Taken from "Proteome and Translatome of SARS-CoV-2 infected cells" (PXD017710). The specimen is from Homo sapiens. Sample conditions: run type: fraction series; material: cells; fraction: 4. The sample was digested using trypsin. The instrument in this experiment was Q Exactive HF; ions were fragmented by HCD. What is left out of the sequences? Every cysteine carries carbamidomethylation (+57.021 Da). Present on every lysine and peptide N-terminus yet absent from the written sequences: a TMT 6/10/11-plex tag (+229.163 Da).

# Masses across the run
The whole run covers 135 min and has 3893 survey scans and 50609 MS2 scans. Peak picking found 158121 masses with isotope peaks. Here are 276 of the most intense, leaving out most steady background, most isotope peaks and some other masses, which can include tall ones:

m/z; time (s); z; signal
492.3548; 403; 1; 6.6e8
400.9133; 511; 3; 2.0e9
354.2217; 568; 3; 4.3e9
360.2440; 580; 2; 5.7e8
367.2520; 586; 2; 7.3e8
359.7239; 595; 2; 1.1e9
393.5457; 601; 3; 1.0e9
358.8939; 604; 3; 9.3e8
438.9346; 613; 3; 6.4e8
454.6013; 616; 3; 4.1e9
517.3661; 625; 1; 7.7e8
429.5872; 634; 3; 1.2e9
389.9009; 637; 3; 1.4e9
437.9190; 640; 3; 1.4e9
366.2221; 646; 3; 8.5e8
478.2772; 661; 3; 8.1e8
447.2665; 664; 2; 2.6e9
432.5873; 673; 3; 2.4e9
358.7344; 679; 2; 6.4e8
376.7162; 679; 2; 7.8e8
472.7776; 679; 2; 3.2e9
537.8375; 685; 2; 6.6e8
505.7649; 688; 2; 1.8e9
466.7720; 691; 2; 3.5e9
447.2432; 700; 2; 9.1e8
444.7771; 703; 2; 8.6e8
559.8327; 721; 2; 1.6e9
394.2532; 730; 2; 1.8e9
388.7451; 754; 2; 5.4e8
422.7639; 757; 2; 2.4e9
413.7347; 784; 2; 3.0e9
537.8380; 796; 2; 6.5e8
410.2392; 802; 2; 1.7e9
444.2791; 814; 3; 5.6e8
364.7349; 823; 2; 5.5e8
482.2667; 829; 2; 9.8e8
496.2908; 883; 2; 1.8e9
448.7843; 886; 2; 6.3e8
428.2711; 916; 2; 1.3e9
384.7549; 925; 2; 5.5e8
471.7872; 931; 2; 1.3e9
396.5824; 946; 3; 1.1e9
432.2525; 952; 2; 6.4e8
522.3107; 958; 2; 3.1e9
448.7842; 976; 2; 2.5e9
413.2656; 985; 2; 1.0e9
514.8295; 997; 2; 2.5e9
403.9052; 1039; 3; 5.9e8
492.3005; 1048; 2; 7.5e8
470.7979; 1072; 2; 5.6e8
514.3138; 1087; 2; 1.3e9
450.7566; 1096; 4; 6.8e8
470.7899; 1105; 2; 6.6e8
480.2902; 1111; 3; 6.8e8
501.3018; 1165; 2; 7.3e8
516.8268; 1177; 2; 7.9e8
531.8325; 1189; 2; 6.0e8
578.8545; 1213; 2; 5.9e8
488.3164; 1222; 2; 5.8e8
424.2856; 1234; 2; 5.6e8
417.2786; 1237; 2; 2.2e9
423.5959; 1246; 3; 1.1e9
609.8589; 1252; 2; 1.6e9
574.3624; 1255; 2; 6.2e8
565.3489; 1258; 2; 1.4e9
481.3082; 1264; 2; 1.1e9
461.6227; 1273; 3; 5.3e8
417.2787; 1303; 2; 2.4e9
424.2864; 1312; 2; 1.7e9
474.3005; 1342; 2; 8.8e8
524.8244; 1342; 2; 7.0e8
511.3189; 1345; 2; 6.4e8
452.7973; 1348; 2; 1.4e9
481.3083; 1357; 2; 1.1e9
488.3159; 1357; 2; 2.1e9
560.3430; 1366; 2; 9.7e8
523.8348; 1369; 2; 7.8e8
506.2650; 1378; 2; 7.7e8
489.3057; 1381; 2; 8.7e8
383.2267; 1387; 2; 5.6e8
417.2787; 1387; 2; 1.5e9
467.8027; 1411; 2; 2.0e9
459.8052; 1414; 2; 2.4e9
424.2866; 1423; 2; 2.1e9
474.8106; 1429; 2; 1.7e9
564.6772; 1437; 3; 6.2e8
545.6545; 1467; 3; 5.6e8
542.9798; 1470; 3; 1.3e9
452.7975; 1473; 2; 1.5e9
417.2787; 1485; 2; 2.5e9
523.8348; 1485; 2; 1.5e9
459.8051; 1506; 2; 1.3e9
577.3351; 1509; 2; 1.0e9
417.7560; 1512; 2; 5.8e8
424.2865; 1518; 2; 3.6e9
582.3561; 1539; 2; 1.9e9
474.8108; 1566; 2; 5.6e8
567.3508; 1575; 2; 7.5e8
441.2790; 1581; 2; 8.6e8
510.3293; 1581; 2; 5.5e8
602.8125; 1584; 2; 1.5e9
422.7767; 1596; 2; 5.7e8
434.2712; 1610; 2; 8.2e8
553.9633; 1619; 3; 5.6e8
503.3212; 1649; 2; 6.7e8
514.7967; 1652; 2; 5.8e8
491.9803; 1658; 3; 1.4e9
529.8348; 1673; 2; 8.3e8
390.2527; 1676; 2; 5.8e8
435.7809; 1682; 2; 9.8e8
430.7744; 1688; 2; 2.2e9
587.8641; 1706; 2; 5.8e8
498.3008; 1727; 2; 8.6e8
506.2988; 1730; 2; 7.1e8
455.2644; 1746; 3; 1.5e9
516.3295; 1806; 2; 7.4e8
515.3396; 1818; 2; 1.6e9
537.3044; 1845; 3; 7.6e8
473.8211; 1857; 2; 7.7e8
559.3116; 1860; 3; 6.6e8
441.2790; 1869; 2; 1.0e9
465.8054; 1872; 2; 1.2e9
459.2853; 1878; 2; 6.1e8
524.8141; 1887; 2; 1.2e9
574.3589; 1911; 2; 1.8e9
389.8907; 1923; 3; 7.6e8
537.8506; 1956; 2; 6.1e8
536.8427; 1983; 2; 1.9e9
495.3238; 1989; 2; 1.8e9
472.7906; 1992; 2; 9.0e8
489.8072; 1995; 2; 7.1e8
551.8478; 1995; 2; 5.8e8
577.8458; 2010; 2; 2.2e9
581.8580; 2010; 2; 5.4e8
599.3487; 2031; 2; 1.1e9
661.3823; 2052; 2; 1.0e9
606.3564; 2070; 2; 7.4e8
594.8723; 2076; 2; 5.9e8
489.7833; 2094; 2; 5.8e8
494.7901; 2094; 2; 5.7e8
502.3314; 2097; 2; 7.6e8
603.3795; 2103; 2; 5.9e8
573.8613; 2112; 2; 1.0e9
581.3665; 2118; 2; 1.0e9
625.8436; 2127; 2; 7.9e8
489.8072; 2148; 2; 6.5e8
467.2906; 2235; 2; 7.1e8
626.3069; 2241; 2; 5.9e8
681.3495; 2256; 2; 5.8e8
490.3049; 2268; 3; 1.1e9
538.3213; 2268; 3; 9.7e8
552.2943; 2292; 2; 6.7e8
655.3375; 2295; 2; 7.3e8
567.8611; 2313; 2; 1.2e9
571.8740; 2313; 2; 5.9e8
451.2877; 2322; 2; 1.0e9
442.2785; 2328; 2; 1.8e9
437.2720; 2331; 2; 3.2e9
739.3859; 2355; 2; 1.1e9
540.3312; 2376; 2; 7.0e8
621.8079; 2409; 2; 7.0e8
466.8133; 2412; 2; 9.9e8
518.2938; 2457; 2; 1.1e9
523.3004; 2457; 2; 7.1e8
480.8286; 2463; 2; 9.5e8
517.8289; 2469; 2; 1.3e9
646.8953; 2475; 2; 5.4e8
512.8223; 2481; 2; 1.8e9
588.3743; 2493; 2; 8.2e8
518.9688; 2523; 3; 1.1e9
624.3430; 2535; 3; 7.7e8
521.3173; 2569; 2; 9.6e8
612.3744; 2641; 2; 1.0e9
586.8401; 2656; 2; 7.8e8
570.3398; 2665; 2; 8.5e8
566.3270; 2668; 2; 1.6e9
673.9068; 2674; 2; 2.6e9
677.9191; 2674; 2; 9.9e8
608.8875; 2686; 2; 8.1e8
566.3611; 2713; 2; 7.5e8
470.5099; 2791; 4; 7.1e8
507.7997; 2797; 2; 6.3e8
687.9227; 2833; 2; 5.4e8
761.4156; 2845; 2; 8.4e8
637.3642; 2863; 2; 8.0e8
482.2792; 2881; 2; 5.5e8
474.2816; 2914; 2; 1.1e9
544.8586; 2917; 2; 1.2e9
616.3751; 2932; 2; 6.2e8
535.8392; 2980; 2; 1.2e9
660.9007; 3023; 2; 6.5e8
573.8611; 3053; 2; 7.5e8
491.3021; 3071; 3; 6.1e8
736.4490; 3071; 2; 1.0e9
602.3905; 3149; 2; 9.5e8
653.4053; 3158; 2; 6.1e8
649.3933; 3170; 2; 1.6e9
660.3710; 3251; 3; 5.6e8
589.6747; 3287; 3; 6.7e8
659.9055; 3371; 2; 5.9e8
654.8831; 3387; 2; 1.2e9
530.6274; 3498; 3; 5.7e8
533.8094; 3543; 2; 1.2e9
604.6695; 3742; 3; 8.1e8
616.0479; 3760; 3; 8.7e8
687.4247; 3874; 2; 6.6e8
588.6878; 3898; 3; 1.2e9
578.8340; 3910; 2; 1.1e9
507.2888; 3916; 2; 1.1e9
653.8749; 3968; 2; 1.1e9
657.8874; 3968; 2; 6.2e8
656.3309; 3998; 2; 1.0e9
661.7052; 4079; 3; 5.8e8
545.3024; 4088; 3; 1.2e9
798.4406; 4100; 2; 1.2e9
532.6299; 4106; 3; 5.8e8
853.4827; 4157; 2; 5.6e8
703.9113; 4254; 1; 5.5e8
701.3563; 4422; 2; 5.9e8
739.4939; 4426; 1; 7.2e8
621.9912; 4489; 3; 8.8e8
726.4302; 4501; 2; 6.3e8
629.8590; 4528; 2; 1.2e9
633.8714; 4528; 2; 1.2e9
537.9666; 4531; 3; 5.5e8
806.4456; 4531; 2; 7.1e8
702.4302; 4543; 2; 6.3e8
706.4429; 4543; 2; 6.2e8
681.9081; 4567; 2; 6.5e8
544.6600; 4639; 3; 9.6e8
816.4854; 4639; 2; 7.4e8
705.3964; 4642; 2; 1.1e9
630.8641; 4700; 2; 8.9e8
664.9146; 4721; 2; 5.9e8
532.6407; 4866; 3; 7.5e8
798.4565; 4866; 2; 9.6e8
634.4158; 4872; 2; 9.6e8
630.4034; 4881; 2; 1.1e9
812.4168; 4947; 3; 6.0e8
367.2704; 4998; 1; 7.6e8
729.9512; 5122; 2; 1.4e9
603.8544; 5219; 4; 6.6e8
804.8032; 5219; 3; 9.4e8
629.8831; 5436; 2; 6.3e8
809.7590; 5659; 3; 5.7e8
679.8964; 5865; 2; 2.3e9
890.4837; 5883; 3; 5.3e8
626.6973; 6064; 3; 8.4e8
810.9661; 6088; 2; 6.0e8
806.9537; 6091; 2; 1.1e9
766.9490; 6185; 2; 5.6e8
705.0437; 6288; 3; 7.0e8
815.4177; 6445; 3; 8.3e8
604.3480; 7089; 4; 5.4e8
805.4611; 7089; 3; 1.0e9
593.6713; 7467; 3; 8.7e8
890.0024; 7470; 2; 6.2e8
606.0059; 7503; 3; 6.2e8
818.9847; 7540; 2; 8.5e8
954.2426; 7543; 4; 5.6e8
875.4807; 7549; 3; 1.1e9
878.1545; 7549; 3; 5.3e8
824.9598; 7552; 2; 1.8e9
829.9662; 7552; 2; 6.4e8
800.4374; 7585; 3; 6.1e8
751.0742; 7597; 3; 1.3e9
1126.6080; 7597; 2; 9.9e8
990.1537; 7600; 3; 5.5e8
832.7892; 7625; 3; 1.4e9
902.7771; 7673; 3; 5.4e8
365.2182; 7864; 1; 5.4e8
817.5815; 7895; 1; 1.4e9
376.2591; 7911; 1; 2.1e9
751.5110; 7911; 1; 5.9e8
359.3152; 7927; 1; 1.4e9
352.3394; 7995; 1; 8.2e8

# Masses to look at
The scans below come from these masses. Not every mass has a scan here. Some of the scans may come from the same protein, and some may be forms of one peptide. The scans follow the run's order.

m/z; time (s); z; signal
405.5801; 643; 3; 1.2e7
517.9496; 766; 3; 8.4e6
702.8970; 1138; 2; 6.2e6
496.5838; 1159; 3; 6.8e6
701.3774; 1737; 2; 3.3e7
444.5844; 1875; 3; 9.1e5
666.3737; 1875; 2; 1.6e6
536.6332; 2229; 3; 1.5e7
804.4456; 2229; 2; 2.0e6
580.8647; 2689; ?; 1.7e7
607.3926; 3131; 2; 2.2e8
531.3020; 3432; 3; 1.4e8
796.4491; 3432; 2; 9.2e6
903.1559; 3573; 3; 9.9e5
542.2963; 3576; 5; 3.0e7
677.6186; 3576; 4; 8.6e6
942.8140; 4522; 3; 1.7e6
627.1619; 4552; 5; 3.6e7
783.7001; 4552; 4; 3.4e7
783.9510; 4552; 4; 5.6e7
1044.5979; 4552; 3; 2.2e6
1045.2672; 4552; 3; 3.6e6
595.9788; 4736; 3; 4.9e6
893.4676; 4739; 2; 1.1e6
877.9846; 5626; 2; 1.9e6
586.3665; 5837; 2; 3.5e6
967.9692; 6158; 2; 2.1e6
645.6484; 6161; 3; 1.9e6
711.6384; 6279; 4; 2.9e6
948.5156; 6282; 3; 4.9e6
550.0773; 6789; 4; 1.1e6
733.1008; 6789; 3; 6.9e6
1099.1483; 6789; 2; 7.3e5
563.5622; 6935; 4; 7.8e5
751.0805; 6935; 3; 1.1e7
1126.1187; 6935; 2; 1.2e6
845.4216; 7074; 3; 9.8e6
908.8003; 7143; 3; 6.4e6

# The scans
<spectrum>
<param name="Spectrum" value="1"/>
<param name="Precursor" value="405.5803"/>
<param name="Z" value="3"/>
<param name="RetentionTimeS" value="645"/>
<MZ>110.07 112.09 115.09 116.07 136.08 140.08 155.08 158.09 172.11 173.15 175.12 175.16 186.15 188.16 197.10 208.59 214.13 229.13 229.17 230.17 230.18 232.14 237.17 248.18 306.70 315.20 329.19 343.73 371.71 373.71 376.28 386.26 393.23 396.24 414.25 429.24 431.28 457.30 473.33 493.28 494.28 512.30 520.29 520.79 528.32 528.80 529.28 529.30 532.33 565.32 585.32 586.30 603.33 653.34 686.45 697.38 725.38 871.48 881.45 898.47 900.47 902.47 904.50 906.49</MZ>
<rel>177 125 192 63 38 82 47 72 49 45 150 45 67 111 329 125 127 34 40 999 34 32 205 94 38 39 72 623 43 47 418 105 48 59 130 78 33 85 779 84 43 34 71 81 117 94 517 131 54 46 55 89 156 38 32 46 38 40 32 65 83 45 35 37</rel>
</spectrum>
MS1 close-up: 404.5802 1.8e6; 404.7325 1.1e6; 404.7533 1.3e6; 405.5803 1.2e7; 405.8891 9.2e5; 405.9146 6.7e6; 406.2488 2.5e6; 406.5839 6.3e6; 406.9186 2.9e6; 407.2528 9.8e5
Assignment: PSDGRPK (0.95)
Source protein: NADH dehydrogenase [ubiquinone] flavoprotein 1, mitochondrial (NDUFV1, P49821)
Peak assignments:
112.09  imm. R-NH3
230.17  tag ion
237.17  y2 2+
306.70  y3-NH3 2+
343.73  y4 2+
371.71  b5 2+
376.28  y1
386.26  a2
396.24  b2-H2O
414.25  b2
473.33  y2
529.28  b3
586.30  b4
686.45  y4
725.38  b5-NH3
871.48  y6-NH3

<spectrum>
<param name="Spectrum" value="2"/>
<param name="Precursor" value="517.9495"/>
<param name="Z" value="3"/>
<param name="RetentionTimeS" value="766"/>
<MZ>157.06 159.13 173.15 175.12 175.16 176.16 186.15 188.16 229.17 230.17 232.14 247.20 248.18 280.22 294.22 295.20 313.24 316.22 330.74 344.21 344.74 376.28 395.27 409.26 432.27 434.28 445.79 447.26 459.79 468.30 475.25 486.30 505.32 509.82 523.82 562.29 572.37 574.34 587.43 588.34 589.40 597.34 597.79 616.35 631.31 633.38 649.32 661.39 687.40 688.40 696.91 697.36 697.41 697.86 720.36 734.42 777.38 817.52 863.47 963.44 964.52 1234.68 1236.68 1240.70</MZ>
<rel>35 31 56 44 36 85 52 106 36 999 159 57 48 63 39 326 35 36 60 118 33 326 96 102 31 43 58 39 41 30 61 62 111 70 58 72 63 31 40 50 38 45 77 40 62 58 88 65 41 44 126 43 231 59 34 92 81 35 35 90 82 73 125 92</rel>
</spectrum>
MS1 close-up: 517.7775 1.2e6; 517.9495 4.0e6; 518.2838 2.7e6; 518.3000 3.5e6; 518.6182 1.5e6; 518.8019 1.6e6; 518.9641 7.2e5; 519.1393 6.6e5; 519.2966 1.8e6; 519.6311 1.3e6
Assignment: NMSSAGADGRK (0.99)
Source protein: Plakophilin-2 (PKP2, Q99959)
Peak assignments:
230.17  tag ion
295.20  y3 2+
316.22  a1
344.21  b1
376.28  y1
447.26  a2
475.25  b2
562.29  b3
572.37  y3-NH3
589.40  y3
631.31  b4-H2O
649.32  b4
687.40  y4-NH3
720.36  b5
777.38  b6
963.44  b8
Probable co-eluting peptide: KTETQEK [z=3] - y2 505.32, y3 633.38, y4 734.42, b3 817.52, y5 863.47, y6 964.52

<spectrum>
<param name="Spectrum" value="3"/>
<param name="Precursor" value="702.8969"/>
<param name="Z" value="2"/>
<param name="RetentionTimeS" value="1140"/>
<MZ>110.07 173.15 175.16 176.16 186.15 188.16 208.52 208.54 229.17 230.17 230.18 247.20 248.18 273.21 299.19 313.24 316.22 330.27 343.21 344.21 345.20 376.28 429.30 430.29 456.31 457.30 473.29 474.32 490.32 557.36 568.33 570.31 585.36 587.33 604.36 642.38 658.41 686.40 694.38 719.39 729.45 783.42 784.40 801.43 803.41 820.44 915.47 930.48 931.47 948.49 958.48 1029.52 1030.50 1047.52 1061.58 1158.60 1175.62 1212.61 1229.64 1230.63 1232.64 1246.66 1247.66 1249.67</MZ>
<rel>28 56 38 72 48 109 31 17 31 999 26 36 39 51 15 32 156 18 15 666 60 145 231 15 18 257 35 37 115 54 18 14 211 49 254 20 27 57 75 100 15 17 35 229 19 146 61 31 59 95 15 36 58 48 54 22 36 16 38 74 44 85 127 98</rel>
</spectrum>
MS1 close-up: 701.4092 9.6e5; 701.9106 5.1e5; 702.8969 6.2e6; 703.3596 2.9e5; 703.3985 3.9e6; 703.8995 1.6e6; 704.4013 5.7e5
Assignment: NIQTDNNK (0.99)
Source protein: Plakophilin-2 (PKP2, Q99959)
Peak assignments:
230.17  tag ion
316.22  a1
344.21  b1
376.28  y1
429.30  a2
457.30  b2
473.29  y2-NH3
490.32  y2
557.36  a3
568.33  b3-NH3
585.36  b3
587.33  y3-NH3
604.36  y3
658.41  a4
686.40  b4
694.38  precursor-NH3 2+
719.39  y4
783.42  b5-H2O
784.40  b5-NH3
801.43  b5
803.41  y5-NH3
820.44  y5
915.47  b6
930.48  y6-H2O
931.47  y6-NH3
948.49  y6
1029.52  b7
1061.58  y7

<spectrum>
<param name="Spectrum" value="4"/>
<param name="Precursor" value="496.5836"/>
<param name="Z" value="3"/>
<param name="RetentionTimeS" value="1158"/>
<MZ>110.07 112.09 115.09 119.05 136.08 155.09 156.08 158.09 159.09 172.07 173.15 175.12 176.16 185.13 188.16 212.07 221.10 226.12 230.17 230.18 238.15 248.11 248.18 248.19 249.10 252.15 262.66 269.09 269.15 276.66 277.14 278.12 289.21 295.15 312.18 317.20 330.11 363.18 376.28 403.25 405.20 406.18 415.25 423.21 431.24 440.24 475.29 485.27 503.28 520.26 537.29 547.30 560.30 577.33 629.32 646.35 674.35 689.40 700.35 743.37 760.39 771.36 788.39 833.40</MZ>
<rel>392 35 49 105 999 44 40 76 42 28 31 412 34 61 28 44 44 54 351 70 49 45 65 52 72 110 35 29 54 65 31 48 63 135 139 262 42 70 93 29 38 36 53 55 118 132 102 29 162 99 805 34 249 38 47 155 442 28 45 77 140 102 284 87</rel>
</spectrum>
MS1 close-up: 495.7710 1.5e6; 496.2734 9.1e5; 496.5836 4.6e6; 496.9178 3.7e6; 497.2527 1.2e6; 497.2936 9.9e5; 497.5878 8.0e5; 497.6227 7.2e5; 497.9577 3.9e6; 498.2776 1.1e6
Assignment: SWGNNYPQHR (0.99)
Source protein: RNA guanine-N7 methyltransferase activating subunit (RAMAC, Q9BTL3) (or a close relative)
Peak assignments:
110.07  imm. H
112.09  imm. R-NH3
136.08  imm. Y
158.09  y1-NH3
159.09  imm. W
172.07  int GN
175.12  y1
226.12  int PQ
230.17  tag ion
269.15  y4 2+
289.21  a1
295.15  y2-NH3
312.18  y2
317.20  b1
363.18  int PQH
423.21  y3-NH3
440.24  y3
475.29  a2
485.27  b2-H2O
503.28  b2
520.26  y4-NH3
537.29  y4
560.30  b3
646.35  a4
674.35  b4
700.35  y5
760.39  a5
771.36  b5-NH3
788.39  b5

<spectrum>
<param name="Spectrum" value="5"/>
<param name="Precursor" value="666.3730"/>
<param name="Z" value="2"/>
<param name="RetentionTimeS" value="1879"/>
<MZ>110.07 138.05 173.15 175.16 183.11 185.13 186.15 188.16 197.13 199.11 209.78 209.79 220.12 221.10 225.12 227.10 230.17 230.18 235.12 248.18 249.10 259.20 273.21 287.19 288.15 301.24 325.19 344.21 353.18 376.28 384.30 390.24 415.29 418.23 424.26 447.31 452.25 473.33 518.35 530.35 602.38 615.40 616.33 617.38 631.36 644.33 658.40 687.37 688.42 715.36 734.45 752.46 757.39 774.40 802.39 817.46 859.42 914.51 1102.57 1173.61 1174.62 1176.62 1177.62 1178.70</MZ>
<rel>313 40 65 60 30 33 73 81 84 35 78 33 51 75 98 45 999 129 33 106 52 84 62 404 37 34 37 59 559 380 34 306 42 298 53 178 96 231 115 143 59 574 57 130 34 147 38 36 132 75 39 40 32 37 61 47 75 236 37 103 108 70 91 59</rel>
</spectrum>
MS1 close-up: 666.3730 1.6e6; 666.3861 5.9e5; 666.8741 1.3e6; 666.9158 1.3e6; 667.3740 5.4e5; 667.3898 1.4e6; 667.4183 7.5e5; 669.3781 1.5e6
Assignment: GMPEASGPK (0.99)
Source protein: Uncharacterized protein KIAA1671 (KIAA1671, Q9BY89)
Peak assignments:
230.17  tag ion
259.20  a1
287.19  b1
376.28  y1
390.24  a2
418.23  b2
473.33  y2
530.35  y3
616.33  a4
617.38  y4
644.33  b4
687.37  a5
688.42  y5
715.36  b5
774.40  a6
802.39  b6
817.46  y6
859.42  b7
914.51  y7

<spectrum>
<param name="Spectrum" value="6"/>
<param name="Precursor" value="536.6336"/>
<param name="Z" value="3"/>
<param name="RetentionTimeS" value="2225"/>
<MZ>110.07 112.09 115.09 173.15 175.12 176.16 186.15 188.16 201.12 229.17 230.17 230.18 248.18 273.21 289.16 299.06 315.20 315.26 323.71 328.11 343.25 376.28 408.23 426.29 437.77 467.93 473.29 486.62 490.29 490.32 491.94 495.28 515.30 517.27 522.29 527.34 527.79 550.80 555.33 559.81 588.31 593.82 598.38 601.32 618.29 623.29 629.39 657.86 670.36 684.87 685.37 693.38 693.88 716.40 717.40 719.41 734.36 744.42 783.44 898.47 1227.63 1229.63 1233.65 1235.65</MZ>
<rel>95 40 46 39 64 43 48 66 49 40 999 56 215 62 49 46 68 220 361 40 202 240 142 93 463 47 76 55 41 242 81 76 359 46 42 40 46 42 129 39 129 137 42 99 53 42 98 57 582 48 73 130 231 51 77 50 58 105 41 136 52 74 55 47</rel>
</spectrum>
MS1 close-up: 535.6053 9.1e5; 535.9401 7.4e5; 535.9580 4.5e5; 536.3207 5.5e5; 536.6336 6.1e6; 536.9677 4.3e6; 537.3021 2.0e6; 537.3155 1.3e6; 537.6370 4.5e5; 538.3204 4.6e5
Assignment: LM[+15.9949]EDLDRNK (0.99)
Source protein: Protein S100-A6 (S100A6, P06703)
Peak assignments:
112.09  imm. R-NH3
230.17  tag ion
315.20  y3-NH3 2+
315.26  a1
323.71  y3 2+
343.25  b1
376.28  y1
426.29  b2-CH4SO
437.77  y5 2+
473.29  y2-NH3
490.29  b2
490.32  y2
495.28  y6 2+
515.30  precursor-CH4SO 3+
550.80  y7-H2O 2+
555.33  b3-CH4SO
559.81  y7 2+
601.32  b3-H2O
629.39  y3-NH3
670.36  b4-CH4SO
734.36  b4
744.42  y4-NH3
783.44  b5-CH4SO
898.47  b6-CH4SO

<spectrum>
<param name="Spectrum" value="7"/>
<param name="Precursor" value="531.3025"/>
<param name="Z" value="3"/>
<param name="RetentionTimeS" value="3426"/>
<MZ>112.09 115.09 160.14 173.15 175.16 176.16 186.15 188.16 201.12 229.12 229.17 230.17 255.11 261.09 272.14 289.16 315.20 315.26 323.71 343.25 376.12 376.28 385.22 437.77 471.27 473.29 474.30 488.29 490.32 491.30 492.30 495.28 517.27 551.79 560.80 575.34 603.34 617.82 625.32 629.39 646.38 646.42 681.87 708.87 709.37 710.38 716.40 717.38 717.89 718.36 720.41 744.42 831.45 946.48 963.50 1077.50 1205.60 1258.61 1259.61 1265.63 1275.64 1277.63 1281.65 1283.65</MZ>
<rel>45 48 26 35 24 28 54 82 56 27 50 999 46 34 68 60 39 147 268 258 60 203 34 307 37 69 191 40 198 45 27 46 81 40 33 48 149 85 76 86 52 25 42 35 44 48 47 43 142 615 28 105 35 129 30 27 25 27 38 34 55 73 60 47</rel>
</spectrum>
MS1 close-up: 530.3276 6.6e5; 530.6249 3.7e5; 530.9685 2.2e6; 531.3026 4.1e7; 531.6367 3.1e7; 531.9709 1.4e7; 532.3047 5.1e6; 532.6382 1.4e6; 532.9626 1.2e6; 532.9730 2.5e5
Compared with scan 6, the neutral mass is about 15.99 Da lighter. Recurring here: that scan's b1, y1, y2, y3 2+, y5 2+ and y6 2+. Moved by the same mass: that scan's b2 to 474.30, b4 to 718.36.
Assignment: LMEDLDRNK (0.99)
Source protein: Protein S100-A6 (S100A6, P06703)
Peak assignments:
112.09  imm. R-NH3
201.12  int DL-CO
229.12  int DL
230.17  tag ion
261.09  int ME
272.14  int DR
315.20  y3-NH3 2+
315.26  a1
323.71  y3 2+
343.25  b1
376.12  int MED
376.28  y1
385.22  int LDR
437.77  y5 2+
473.29  y2-NH3
474.30  b2
490.32  y2
495.28  y6 2+
551.79  b7 2+
575.34  a3
603.34  b3
625.32  y8 2+
629.39  y3-NH3
646.42  y3
718.36  b4
744.42  y4-NH3
831.45  b5
946.48  b6

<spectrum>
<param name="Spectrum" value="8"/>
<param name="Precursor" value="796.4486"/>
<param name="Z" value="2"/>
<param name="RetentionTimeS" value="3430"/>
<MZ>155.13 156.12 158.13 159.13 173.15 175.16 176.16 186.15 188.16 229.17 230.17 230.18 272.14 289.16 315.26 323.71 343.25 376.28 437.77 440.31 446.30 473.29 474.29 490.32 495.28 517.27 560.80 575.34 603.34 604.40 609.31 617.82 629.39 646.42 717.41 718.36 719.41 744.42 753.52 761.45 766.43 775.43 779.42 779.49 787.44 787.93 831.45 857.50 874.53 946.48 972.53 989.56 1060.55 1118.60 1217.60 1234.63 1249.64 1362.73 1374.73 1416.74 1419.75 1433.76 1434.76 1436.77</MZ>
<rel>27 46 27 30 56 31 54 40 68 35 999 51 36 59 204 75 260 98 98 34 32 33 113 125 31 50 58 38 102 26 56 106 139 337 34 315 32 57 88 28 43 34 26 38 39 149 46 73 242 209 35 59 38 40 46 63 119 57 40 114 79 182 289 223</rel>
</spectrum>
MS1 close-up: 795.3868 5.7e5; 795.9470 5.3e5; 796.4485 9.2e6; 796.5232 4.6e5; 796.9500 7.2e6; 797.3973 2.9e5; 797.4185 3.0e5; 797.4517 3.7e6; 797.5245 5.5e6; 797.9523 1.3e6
The same neutral mass as scan 7, at another charge and at about the same time. The peaks in common include scan 7's b4, b5, b6, y1, y2, y3, y5 2+ and y6 2+.
Assignment: LMEDLDRNK (0.99)
Source protein: Protein S100-A6 (S100A6, P06703)
Peak assignments:
230.17  tag ion
272.14  int DR
315.26  a1
343.25  b1
376.28  y1
437.77  y5 2+
446.30  a2
473.29  y2-NH3
474.29  b2
490.32  y2
495.28  y6 2+
575.34  a3
603.34  b3
629.39  y3-NH3
646.42  y3
718.36  b4
744.42  y4-NH3
761.45  y4
787.44  precursor-H2O 2+
787.93  precursor-NH3 2+
831.45  b5
857.50  y5-NH3
874.53  y5
946.48  b6
972.53  y6-NH3
989.56  y6
1118.60  y7
1249.64  y8

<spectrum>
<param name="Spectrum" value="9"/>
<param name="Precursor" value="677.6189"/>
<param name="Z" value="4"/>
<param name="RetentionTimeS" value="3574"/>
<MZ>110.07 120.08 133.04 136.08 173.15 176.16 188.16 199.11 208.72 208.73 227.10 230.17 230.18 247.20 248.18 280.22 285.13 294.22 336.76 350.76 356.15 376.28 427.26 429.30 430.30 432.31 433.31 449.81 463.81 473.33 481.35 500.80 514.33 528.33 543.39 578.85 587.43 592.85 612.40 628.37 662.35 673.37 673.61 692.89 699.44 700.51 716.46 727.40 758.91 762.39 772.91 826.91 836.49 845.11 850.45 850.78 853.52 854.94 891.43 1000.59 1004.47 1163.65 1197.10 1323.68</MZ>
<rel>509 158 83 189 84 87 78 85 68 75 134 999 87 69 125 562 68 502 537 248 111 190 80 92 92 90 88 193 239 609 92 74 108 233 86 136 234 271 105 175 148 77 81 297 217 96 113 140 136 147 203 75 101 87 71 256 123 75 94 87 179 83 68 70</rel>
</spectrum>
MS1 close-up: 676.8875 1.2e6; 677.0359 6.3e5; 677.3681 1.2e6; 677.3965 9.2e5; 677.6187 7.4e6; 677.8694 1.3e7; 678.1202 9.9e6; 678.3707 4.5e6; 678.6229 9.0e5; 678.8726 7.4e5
Assignment: KLPEEEAECYFHSRPK (0.99)
Source protein: Pyridoxine-5'-phosphate oxidase (PNPO, Q9NVS9)
Peak assignments:
110.07  imm. H
120.08  imm. F
133.04  imm. C(cam)
136.08  imm. Y
199.11  int PE-CO
227.10  int PE
230.17  tag ion
285.13  int FH
294.22  b1 2+
350.76  b2 2+
356.15  int PEE
376.28  y1
427.26  y5 2+
463.81  b4 2+
473.33  y2
500.80  y6 2+
528.33  b5 2+
587.43  b1
592.85  b6 2+
612.40  y3-NH3
628.37  b7 2+
662.35  y8 2+
673.37  precursor-NH3 4+
673.61  precursor-NH3 4+ isotope
692.89  b8 2+
699.44  y4-NH3
700.51  b2
716.46  y4
762.39  y10 2+
772.91  b9 2+
826.91  y11 2+
836.49  y5-NH3
853.52  y5
891.43  y12 2+
1000.59  y6
1004.47  y14 2+
1163.65  y7
1323.68  y8

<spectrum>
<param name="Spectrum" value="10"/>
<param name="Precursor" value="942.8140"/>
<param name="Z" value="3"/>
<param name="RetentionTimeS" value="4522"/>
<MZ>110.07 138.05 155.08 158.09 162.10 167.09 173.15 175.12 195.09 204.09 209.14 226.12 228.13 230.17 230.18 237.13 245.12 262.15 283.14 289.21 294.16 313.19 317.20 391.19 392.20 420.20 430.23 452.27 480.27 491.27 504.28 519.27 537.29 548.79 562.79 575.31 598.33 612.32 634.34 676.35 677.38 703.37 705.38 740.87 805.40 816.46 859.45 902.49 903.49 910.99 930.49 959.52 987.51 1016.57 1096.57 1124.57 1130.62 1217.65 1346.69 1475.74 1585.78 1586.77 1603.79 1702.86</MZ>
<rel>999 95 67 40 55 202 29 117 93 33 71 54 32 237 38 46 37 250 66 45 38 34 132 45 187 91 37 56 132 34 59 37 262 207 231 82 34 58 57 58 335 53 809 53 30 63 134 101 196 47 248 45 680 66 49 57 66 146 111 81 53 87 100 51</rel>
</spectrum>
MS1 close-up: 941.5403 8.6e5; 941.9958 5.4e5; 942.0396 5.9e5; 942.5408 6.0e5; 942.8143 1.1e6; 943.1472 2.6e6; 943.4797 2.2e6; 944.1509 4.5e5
Assignment: SYGPAPGAGHVQEESNLSLQALESR (0.99)
Source protein: Aminoacyl tRNA synthase complex-interacting multifunctional protein 2 (AIMP2, Q13155)
Peak assignments:
110.07  imm. H
155.08  int GP
158.09  y1-NH3
167.09  int GH-CO
175.12  y1
195.09  int GH
209.14  int HV-CO
226.12  int GPA
228.13  int VQ
230.17  tag ion
237.13  int HV
245.12  y2-NH3
262.15  y2
283.14  int PGAG
289.21  a1
294.16  int GHV
313.19  int LQA
317.20  b1
391.19  y3
420.20  int PGAGH
452.27  a2
480.27  b2
504.28  y4
519.27  int PGAGHV
537.29  b3
562.79  b10 2+
575.31  y5
612.32  b11 2+
634.34  b4
676.35  b12 2+
677.38  a5
703.37  y6
705.38  b5
740.87  b13 2+
805.40  b14 2+
816.46  y7
859.45  b7
902.49  a8
903.49  y8
930.49  b8
959.52  a9
987.51  b9
1016.57  y9
1096.57  a10
1124.57  b10
1130.62  y10
1217.65  y11
1346.69  y12
1475.74  y13
1585.78  y14-H2O
1586.77  y14-NH3
1603.79  y14
1702.86  y15

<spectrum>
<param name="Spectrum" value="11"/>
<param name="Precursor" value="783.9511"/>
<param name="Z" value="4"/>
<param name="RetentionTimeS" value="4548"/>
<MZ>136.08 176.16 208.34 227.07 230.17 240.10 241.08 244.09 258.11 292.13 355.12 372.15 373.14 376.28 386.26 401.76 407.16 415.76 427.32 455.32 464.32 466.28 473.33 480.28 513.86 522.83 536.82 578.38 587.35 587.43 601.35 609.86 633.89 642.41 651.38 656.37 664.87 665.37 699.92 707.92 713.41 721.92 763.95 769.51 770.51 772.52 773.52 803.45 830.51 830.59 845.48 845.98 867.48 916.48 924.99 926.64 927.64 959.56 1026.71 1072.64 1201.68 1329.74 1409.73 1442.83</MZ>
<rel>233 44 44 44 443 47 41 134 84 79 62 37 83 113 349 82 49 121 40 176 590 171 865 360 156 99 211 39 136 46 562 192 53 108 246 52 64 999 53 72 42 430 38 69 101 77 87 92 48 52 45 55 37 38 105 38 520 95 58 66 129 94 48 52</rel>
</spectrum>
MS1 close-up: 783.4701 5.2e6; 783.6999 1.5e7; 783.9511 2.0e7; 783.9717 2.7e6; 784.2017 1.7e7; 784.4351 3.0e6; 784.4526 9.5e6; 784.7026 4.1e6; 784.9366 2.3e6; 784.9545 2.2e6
Assignment: KNEELEQLYQDQEVPKPK as its M+1 isotope (0.99)
Source protein: Pyridoxine-5'-phosphate oxidase (PNPO, Q9NVS9)
Peak assignments:
136.08  imm. Y
230.17  tag ion
240.10  int EQ-H2O
244.09  int NE
258.11  int EQ
292.13  int YQ
355.12  int NEE-H2O
372.15  int QDQ
373.14  int NEE
376.28  y1
407.16  int YQD
415.76  b3 2+
455.32  y2-H2O
464.32  y4 2+
473.33  y2
480.28  b4 2+
513.86  y5 2+
536.82  b5 2+
578.38  y6 2+
587.43  b1
601.35  b6 2+
633.89  y7-NH3 2+
642.41  y7 2+
656.37  b7-H2O 2+
665.37  b7 2+
699.92  y8 2+
713.41  b8-NH3 2+
721.92  b8 2+
763.95  y9 2+
803.45  b9 2+
830.51  b3
830.59  y3
845.48  y10 2+
845.98  y10 2+ isotope
867.48  b10 2+
916.48  b11-NH3 2+
924.99  b11 2+
927.64  y4
959.56  b4
1026.71  y5
1072.64  b5
1201.68  b6
1329.74  b7
1442.83  b8

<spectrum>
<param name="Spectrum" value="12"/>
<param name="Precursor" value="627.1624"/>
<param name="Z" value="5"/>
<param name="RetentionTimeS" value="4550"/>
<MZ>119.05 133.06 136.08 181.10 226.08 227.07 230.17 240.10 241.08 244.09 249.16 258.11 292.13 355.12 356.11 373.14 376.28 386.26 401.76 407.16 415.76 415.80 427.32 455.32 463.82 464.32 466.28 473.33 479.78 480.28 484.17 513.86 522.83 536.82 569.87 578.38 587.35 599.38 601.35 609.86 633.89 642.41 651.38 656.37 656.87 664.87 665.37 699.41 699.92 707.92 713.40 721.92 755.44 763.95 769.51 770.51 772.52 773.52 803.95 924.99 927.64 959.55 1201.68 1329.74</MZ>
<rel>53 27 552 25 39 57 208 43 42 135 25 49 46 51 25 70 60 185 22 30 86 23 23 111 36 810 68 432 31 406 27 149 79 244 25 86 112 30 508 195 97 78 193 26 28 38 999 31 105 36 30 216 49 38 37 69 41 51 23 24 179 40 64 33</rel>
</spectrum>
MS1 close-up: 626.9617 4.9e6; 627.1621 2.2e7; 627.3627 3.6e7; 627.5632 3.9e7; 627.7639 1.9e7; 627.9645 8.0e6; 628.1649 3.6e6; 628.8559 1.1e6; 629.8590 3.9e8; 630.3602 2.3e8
Assignment: KNEELEQLYQDQEVPKPK (0.99)
Source protein: Pyridoxine-5'-phosphate oxidase (PNPO, Q9NVS9)
Peak assignments:
136.08  imm. Y
226.08  int NE-H2O
230.17  tag ion
240.10  int EQ-H2O
244.09  int NE
258.11  int EQ
292.13  int YQ
355.12  int NEE-H2O
373.14  int NEE
376.28  y1
407.16  int YQD
415.76  b3 2+
415.80  y3 2+
455.32  y2-H2O
464.32  y4 2+
473.33  y2
480.28  b4 2+
513.86  y5 2+
536.82  b5 2+
578.38  y6 2+
601.35  b6 2+
633.89  y7-NH3 2+
642.41  y7 2+
656.37  b7-H2O 2+
656.87  b7-H2O 2+ isotope
665.37  b7 2+
699.92  y8 2+
713.40  b8-NH3 2+
721.92  b8 2+
755.44  y9-NH3 2+
763.95  y9 2+
924.99  b11 2+
927.64  y4
959.55  b4
1201.68  b6
1329.74  b7

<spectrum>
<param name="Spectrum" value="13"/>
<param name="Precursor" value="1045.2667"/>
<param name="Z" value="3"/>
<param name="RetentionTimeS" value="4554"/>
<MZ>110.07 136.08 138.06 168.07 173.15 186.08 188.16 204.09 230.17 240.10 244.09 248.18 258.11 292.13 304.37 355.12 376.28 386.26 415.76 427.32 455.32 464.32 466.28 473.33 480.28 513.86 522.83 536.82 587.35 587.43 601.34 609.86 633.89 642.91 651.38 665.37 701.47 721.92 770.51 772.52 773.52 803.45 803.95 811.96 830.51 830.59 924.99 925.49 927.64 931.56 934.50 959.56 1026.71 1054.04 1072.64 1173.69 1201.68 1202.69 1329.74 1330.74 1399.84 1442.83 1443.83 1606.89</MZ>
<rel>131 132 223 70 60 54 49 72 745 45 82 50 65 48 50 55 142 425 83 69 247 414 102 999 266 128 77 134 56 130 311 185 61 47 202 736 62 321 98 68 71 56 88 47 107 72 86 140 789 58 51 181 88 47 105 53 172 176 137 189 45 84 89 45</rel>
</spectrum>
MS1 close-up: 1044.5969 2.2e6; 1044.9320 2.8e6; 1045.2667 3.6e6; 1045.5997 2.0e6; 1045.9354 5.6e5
Assignment: KNEELEQLYQDQEVPKPK as its M+2 isotope (0.95)
Source protein: Pyridoxine-5'-phosphate oxidase (PNPO, Q9NVS9)
Peak assignments:
136.08  imm. Y
230.17  tag ion
240.10  int EQ-H2O
244.09  int NE
258.11  int EQ
292.13  int YQ
376.28  y1
415.76  b3 2+
455.32  y2-H2O
464.32  y4 2+
473.33  y2
480.28  b4 2+
513.86  y5 2+
536.82  b5 2+
587.43  b1
601.34  b6 2+
633.89  y7-NH3 2+
665.37  b7 2+
701.47  b2
721.92  b8 2+
803.45  b9 2+
803.95  b9 2+ isotope
830.51  b3
830.59  y3
924.99  b11 2+
925.49  b11 2+ isotope
927.64  y4
931.56  a4
959.56  b4
1026.71  y5
1072.64  b5
1173.69  a6
1201.68  b6
1202.69  b6 isotope
1329.74  b7
1330.74  b7 isotope
1442.83  b8
1443.83  b8 isotope

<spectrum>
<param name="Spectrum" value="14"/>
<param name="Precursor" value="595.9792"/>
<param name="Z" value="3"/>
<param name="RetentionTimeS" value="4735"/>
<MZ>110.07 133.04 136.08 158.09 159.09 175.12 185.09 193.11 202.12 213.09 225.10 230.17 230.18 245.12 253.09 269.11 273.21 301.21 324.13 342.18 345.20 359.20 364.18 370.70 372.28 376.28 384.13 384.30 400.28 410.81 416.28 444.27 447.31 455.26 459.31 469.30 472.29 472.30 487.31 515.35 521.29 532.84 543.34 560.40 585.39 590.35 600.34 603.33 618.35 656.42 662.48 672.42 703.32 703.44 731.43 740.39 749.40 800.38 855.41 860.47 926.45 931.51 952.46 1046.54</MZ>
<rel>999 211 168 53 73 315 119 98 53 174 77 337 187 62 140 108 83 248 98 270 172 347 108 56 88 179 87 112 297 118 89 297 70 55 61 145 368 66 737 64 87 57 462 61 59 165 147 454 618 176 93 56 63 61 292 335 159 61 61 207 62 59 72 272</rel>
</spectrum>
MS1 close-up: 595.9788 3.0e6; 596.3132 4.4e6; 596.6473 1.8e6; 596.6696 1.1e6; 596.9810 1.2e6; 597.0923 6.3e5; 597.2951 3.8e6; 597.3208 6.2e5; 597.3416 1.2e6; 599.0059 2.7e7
Assignment: AVSMLEADHMLPSR (0.99)
Source protein: Plakophilin-2 (PKP2, Q99959)
Peak assignments:
110.07  imm. H
158.09  y1-NH3
175.12  y1
185.09  int PS
225.10  int DH-CO
230.17  tag ion
245.12  y2-NH3
253.09  int DH
269.11  int HM
273.21  a1
301.21  b1
324.13  int ADH
342.18  y3-NH3
359.20  y3
370.70  y6 2+
372.28  a2
384.13  int DHM
400.28  b2
455.26  y4-NH3
459.31  a3
469.30  b3-H2O
472.29  y4
487.31  b3
590.35  a4
600.34  b4-H2O
603.33  y5
618.35  b4
703.44  a5
731.43  b5
740.39  y6
855.41  y7
860.47  b6
926.45  y8
931.51  b7
1046.54  b8

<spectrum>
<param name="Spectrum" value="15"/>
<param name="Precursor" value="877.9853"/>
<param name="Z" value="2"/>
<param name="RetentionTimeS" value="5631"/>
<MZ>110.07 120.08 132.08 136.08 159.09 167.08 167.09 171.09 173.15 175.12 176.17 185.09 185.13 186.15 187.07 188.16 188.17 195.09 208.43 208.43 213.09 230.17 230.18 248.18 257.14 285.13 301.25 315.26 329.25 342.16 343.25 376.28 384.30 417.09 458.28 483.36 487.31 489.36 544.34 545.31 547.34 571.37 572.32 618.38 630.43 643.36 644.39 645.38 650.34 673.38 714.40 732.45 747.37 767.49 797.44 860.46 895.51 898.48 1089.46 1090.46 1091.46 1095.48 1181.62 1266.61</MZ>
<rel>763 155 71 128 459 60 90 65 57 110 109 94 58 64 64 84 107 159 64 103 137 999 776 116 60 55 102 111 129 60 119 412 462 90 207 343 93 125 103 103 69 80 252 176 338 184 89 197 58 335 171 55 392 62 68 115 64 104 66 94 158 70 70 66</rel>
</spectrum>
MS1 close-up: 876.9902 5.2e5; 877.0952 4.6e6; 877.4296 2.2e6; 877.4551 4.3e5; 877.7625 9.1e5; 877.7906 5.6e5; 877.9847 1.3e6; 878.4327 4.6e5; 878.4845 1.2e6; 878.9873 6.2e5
Assignment: LDSSDIYNELK (0.99)
Source protein: Tripeptidyl-peptidase 2 (TPP2, P29144)
Peak assignments:
136.08  imm. Y
230.17  tag ion
315.26  a1
343.25  b1
376.28  y1
458.28  b2
489.36  y2
545.31  b3
732.45  y4
747.37  b5
860.46  b6
895.51  y5
1266.61  b9

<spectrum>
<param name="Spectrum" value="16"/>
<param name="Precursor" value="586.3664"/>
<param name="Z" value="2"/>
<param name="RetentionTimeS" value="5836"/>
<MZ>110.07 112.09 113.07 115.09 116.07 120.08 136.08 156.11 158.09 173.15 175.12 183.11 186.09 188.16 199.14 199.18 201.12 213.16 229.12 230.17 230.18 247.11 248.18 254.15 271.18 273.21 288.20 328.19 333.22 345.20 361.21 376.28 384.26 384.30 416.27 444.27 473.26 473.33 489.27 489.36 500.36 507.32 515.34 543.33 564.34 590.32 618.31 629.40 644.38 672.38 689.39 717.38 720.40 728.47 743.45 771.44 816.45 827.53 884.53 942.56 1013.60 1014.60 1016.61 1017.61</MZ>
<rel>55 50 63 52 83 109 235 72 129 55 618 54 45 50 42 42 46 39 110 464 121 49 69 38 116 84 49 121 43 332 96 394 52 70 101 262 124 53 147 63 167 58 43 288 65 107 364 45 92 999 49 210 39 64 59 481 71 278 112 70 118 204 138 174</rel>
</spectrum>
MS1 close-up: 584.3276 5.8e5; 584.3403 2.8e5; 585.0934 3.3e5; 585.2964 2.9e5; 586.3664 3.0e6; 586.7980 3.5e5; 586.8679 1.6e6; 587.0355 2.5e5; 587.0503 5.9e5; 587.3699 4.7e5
Assignment: DVVEVLLR (0.99)
Source protein: Ankyrin repeat and SAM domain-containing protein 1A (ANKS1A, Q92625)
Peak assignments:
112.09  imm. R-NH3
158.09  y1-NH3
175.12  y1
199.14  int VV
201.12  int VE-CO
213.16  int VL
229.12  int VE
230.17  tag ion
271.18  y2-NH3
288.20  y2
328.19  int VVE
345.20  b1
384.26  y3-NH3
416.27  a2
444.27  b2
500.36  y4
515.34  a3
543.33  b3
629.40  y5
644.38  a4
672.38  b4
728.47  y6
743.45  a5
771.44  b5
827.53  y7
884.53  b6

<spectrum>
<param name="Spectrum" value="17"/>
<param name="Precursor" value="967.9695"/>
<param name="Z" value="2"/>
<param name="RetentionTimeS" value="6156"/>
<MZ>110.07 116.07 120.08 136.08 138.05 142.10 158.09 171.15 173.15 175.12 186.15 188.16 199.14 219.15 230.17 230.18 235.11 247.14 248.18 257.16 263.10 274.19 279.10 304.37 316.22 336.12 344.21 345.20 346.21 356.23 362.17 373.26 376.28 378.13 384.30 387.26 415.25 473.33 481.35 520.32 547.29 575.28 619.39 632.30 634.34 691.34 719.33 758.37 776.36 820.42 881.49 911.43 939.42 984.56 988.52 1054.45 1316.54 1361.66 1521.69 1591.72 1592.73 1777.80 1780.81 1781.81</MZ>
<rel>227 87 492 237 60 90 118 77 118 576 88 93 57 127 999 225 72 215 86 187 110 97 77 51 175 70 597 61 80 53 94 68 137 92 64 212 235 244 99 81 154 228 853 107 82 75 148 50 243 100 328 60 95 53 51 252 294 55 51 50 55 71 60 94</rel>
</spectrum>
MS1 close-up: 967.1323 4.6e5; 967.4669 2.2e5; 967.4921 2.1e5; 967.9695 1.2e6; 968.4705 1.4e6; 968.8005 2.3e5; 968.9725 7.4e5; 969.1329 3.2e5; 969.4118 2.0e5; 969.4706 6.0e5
Assignment: NACGSGYDFDVFVVR (0.99)
Source protein: NADH dehydrogenase [ubiquinone] flavoprotein 1, mitochondrial (NDUFV1, P49821)
Peak assignments:
120.08  imm. F
136.08  imm. Y
158.09  y1-NH3
171.15  int VV-CO
175.12  y1
199.14  int VV
219.15  int VF-CO
230.17  tag ion
235.11  int DF-CO
247.14  int VF
257.16  y2-NH3
263.10  int DF
274.19  y2
279.10  int YD
316.22  a1
336.12  int GYD
344.21  b1
346.21  int VFV
356.23  y3-NH3
362.17  int FDV
373.26  y3
378.13  int DFD
387.26  a2
415.25  b2
520.32  y4
547.29  a3
575.28  b3
619.39  y5
632.30  b4
691.34  a5
719.33  b5
776.36  b6
881.49  y7
911.43  a7
939.42  b7
1054.45  b8
1316.54  b10
1591.72  y14
1592.73  y14 isotope

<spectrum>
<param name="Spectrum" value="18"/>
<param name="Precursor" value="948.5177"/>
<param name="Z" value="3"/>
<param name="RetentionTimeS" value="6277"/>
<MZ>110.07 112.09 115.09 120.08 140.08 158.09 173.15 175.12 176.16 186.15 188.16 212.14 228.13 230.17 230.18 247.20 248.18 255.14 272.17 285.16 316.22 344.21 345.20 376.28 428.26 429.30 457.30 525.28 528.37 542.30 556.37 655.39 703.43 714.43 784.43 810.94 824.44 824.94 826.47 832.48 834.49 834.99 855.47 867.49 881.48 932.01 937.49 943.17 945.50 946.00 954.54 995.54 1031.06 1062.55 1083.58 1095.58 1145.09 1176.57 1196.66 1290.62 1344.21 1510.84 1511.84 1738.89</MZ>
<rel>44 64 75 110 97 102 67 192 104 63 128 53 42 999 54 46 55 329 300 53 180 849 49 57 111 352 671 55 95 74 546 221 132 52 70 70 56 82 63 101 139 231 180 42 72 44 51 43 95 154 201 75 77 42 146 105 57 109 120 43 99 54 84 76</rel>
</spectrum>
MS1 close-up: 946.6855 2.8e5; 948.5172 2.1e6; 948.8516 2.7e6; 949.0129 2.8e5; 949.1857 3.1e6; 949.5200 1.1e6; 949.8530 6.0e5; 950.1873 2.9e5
Assignment: NLVFEDNDNKLEVAELNGVPR (0.99)
Source protein: Plakophilin-2 (PKP2, Q99959)
Peak assignments:
112.09  imm. R-NH3
120.08  imm. F
158.09  y1-NH3
175.12  y1
228.13  int LN
230.17  tag ion
255.14  y2-NH3
272.17  y2
285.16  int LNG
316.22  a1
344.21  b1
428.26  y4
429.30  a2
457.30  b2
525.28  y5-NH3
528.37  a3
542.30  y5
556.37  b3
655.39  y6
703.43  b4
714.43  int NKLE
784.43  y7
824.44  b10 2+
824.94  b10 2+ isotope
832.48  b5
834.49  y13 2+
834.99  y13 2+ isotope
855.47  y8
945.50  b12 2+
946.00  b12 2+ isotope
954.54  y9
1062.55  y17-NH3 2+
1083.58  y10
1176.57  b8
1196.66  y11
1290.62  b9

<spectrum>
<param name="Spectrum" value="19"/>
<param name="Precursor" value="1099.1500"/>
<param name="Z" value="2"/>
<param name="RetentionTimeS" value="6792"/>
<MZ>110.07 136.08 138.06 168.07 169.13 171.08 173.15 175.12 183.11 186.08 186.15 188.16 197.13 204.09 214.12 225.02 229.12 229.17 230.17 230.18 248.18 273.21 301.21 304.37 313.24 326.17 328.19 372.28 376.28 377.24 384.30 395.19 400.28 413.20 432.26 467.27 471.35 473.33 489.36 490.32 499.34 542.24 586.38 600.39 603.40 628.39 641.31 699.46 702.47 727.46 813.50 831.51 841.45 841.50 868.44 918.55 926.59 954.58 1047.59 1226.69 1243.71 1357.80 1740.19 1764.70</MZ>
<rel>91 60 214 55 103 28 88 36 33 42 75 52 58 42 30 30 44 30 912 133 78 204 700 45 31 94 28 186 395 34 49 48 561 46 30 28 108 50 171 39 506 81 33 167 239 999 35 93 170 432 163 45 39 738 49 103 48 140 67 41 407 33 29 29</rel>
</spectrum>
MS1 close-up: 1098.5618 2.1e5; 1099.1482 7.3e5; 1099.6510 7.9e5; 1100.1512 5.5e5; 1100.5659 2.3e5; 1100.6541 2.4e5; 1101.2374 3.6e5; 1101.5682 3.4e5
Assignment: AVVEVNIPVESEVNLK (0.99)
Source protein: Lymphoid-specific helicase (HELLS, Q9NRZ9)
Peak assignments:
169.13  int PV-CO
197.13  int PV
214.12  int VN
229.12  int VE
230.17  tag ion
273.21  a1
301.21  b1
326.17  int PVE
328.19  int VVE
372.28  a2
376.28  y1
400.28  b2
413.20  int PVES
471.35  a3
489.36  y2
499.34  b3
542.24  int PVESE
586.38  y3-NH3
600.39  a4
603.40  y3
628.39  b4
641.31  int PVESEV
699.46  a5
702.47  y4
727.46  b5
813.50  y5-H2O
831.51  y5
841.50  b6
918.55  y6
926.59  a7
954.58  b7
1047.59  y7
1226.69  y9-NH3
1243.71  y9

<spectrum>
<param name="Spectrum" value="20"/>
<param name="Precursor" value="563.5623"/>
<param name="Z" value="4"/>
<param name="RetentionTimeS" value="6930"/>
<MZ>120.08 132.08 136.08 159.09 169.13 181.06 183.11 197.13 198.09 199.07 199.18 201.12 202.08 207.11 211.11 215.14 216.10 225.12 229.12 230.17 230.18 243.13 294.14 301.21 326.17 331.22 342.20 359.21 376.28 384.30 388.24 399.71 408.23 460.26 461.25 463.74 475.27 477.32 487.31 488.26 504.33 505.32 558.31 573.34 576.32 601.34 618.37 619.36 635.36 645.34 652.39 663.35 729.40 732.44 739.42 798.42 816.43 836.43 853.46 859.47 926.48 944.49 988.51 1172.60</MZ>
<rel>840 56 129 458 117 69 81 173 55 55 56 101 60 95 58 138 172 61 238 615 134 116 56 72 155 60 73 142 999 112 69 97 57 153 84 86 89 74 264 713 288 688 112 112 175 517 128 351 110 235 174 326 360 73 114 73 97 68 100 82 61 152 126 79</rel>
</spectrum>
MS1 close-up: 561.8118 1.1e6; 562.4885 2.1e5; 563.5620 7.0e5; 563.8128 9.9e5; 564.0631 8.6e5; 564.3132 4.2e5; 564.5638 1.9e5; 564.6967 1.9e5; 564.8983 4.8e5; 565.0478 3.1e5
Assignment: EELQSQVELLNSFEK (0.99)
Source protein: Tripeptidyl-peptidase 2 (TPP2, P29144)
Peak assignments:
120.08  imm. F
198.09  int QS-H2O
201.12  int VE-CO
202.08  int NS
211.11  int VE-H2O
215.14  int EL-CO
216.10  int QS
225.12  int EL-H2O
229.12  int VE
230.17  tag ion
243.13  int EL
331.22  a1
342.20  int VEL
359.21  b1
376.28  y1
460.26  a2
487.31  y2-H2O
488.26  b2
505.32  y2
573.34  a3
601.34  b3
635.36  y3-NH3
652.39  y3
729.40  b4
739.42  y4
798.42  b5-H2O
816.43  b5
836.43  y5-NH3
853.46  y5
926.48  b6-H2O
944.49  b6
1172.60  b8

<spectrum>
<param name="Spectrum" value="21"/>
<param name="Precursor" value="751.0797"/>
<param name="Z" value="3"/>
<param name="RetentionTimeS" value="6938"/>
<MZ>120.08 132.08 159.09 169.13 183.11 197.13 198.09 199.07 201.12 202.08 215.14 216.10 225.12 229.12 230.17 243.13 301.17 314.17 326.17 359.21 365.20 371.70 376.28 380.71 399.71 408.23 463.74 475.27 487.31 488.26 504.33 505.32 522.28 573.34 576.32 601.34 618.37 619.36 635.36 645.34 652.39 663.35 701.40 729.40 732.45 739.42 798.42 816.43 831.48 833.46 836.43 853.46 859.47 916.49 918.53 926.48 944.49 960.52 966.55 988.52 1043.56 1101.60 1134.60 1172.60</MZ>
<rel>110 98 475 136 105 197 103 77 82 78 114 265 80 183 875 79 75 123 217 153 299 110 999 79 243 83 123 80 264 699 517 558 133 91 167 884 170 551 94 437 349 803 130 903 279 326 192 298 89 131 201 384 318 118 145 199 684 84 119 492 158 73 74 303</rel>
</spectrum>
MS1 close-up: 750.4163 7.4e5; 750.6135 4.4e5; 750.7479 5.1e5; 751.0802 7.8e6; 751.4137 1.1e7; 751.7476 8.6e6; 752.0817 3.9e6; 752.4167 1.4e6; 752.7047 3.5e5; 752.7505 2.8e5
The same neutral mass as scan 20, in a different charge state and at about the same time. Shared peaks include that scan's b5, b6, b8, y1, y2, y3, y4 and y5.
Assignment: EELQSQVELLNSFEK (0.99)
Source protein: Tripeptidyl-peptidase 2 (TPP2, P29144)
Peak assignments:
120.08  imm. F
198.09  int QS-H2O
201.12  int VE-CO
202.08  int NS
215.14  int EL-CO
216.10  int QS
225.12  int EL-H2O
229.12  int VE
230.17  tag ion
243.13  int EL
359.21  b1
376.28  y1
487.31  y2-H2O
488.26  b2
505.32  y2
573.34  a3
601.34  b3
635.36  y3-NH3
652.39  y3
701.40  a4
729.40  b4
739.42  y4
798.42  b5-H2O
816.43  b5
836.43  y5-NH3
853.46  y5
916.49  a6
926.48  b6-H2O
944.49  b6
966.55  y6
1043.56  b7
1172.60  b8

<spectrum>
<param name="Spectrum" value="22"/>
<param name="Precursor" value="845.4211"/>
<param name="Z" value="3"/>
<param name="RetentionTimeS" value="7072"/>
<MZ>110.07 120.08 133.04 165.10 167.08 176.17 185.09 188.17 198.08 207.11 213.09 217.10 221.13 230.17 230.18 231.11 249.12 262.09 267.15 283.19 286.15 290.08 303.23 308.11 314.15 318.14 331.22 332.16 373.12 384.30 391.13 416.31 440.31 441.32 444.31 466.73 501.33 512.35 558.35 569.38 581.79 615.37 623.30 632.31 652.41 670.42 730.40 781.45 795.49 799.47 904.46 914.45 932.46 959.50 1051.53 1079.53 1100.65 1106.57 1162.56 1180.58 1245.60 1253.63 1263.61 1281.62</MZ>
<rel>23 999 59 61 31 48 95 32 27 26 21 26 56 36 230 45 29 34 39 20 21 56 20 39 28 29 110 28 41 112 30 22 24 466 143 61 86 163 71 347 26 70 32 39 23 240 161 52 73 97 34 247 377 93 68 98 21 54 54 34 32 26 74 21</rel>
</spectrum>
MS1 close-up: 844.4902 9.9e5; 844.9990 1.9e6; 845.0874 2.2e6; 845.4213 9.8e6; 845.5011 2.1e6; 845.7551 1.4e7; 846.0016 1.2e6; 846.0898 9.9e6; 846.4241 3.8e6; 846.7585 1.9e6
Assignment: no reliable match

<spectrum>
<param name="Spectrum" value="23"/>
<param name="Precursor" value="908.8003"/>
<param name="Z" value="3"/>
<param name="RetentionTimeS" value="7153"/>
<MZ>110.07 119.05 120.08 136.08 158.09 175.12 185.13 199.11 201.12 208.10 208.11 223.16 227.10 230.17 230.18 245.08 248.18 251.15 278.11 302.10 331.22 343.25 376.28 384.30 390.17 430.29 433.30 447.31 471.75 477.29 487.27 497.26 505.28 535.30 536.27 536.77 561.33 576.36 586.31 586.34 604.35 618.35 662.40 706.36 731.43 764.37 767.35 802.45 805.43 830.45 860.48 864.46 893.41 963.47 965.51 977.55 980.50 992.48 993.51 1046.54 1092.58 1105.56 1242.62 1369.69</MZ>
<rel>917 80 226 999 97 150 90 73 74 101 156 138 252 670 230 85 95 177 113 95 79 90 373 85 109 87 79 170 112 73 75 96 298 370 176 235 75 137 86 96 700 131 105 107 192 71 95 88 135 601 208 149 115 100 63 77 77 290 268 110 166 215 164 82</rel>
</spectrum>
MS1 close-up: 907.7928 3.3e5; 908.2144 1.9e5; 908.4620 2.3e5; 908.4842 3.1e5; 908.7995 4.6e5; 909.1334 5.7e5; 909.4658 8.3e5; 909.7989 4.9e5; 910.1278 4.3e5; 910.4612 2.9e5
Assignment: TSSVPEYVYNLHLVENDFVGGR (0.99)
Source protein: Plakophilin-2 (PKP2, Q99959)
Peak assignments:
110.07  imm. H
120.08  imm. F
136.08  imm. Y
158.09  y1-NH3
175.12  y1
199.11  int PE-CO
223.16  int LH-CO
227.10  int PE
230.17  tag ion
251.15  int LH
278.11  int YN
331.22  b1
390.17  int PEY
477.29  a3
487.27  b3-H2O
505.28  b3
535.30  y5
576.36  a4
586.34  b4-H2O
604.35  b4
764.37  y7
802.45  a6
830.45  b6
893.41  y8
965.51  a7
992.48  y9
993.51  b7
1092.58  b8
1105.56  y10
1242.62  y11
1369.69  b10

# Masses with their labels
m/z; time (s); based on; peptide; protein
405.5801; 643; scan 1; PSDGRPK; NDUFV1
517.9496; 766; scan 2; NMSSAGADGRK; PKP2
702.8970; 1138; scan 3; NIQTDNNK; PKP2
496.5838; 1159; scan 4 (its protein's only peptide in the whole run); SWGNNYPQHR; RAMAC (or a close relative) (rests on one peptide)
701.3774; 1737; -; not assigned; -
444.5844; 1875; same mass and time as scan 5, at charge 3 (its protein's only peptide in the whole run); GMPEASGPK; KIAA1671 (rests on one peptide)
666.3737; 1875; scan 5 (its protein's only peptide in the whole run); GMPEASGPK; KIAA1671 (rests on one peptide)
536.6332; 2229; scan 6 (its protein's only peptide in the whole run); LM[+15.9949]EDLDRNK; S100A6 (rests on one peptide)
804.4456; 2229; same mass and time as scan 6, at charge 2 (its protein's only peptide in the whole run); LM[+15.9949]EDLDRNK; S100A6 (rests on one peptide)
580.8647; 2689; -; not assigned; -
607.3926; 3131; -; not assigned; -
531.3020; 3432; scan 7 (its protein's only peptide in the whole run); LMEDLDRNK; S100A6 (rests on one peptide)
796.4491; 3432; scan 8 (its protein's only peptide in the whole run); LMEDLDRNK; S100A6 (rests on one peptide)
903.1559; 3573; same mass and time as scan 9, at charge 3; KLPEEEAECYFHSRPK; PNPO
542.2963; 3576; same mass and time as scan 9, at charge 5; KLPEEEAECYFHSRPK; PNPO
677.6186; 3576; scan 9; KLPEEEAECYFHSRPK; PNPO
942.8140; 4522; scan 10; SYGPAPGAGHVQEESNLSLQALESR; AIMP2
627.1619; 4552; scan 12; KNEELEQLYQDQEVPKPK; PNPO
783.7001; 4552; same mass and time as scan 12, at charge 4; KNEELEQLYQDQEVPKPK; PNPO
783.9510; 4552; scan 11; KNEELEQLYQDQEVPKPK as its M+1 isotope; PNPO
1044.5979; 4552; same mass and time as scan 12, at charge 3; KNEELEQLYQDQEVPKPK; PNPO
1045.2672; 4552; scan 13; KNEELEQLYQDQEVPKPK as its M+2 isotope; PNPO
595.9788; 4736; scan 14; AVSMLEADHMLPSR; PKP2
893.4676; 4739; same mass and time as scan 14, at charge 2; AVSMLEADHMLPSR; PKP2
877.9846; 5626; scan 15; LDSSDIYNELK; TPP2
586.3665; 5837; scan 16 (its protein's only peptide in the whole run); DVVEVLLR; ANKS1A (rests on one peptide)
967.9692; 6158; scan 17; NACGSGYDFDVFVVR; NDUFV1
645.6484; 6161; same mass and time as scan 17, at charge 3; NACGSGYDFDVFVVR; NDUFV1
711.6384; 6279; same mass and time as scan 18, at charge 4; NLVFEDNDNKLEVAELNGVPR; PKP2
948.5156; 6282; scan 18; NLVFEDNDNKLEVAELNGVPR; PKP2
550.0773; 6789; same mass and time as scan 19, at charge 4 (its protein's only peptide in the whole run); AVVEVNIPVESEVNLK; HELLS (rests on one peptide)
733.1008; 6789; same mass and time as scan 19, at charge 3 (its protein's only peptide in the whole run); AVVEVNIPVESEVNLK; HELLS (rests on one peptide)
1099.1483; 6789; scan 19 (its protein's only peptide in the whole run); AVVEVNIPVESEVNLK; HELLS (rests on one peptide)
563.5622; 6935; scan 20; EELQSQVELLNSFEK; TPP2
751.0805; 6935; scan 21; EELQSQVELLNSFEK; TPP2
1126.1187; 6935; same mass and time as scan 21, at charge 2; EELQSQVELLNSFEK; TPP2
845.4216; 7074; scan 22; not assigned; -
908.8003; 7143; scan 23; TSSVPEYVYNLHLVENDFVGGR; PKP2

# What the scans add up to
- Scans 1 and 17: 2 peptides of NADH dehydrogenase [ubiquinone] flavoprotein 1, mitochondrial (NDUFV1, P49821). These scans cover residues 105-111 and 185-199 of its 464 residues.
- Scans 2, 3, 14, 18 and 23: 5 peptides of Plakophilin-2 (PKP2, Q99959). These scans cover residues 80-101, 356-369, 421-441, 564-574 and 636-643 of its 881 residues.
- Scans 9, 11, 12 and 13: 2 peptides of Pyridoxine-5'-phosphate oxidase (PNPO, Q9NVS9). These scans cover residues 148-163 and 187-204 of its 261 residues.
- Scans 15, 20 and 21: 2 peptides of Tripeptidyl-peptidase 2 (TPP2, P29144). These scans cover residues 172-186 and 1036-1046 of its 1249 residues.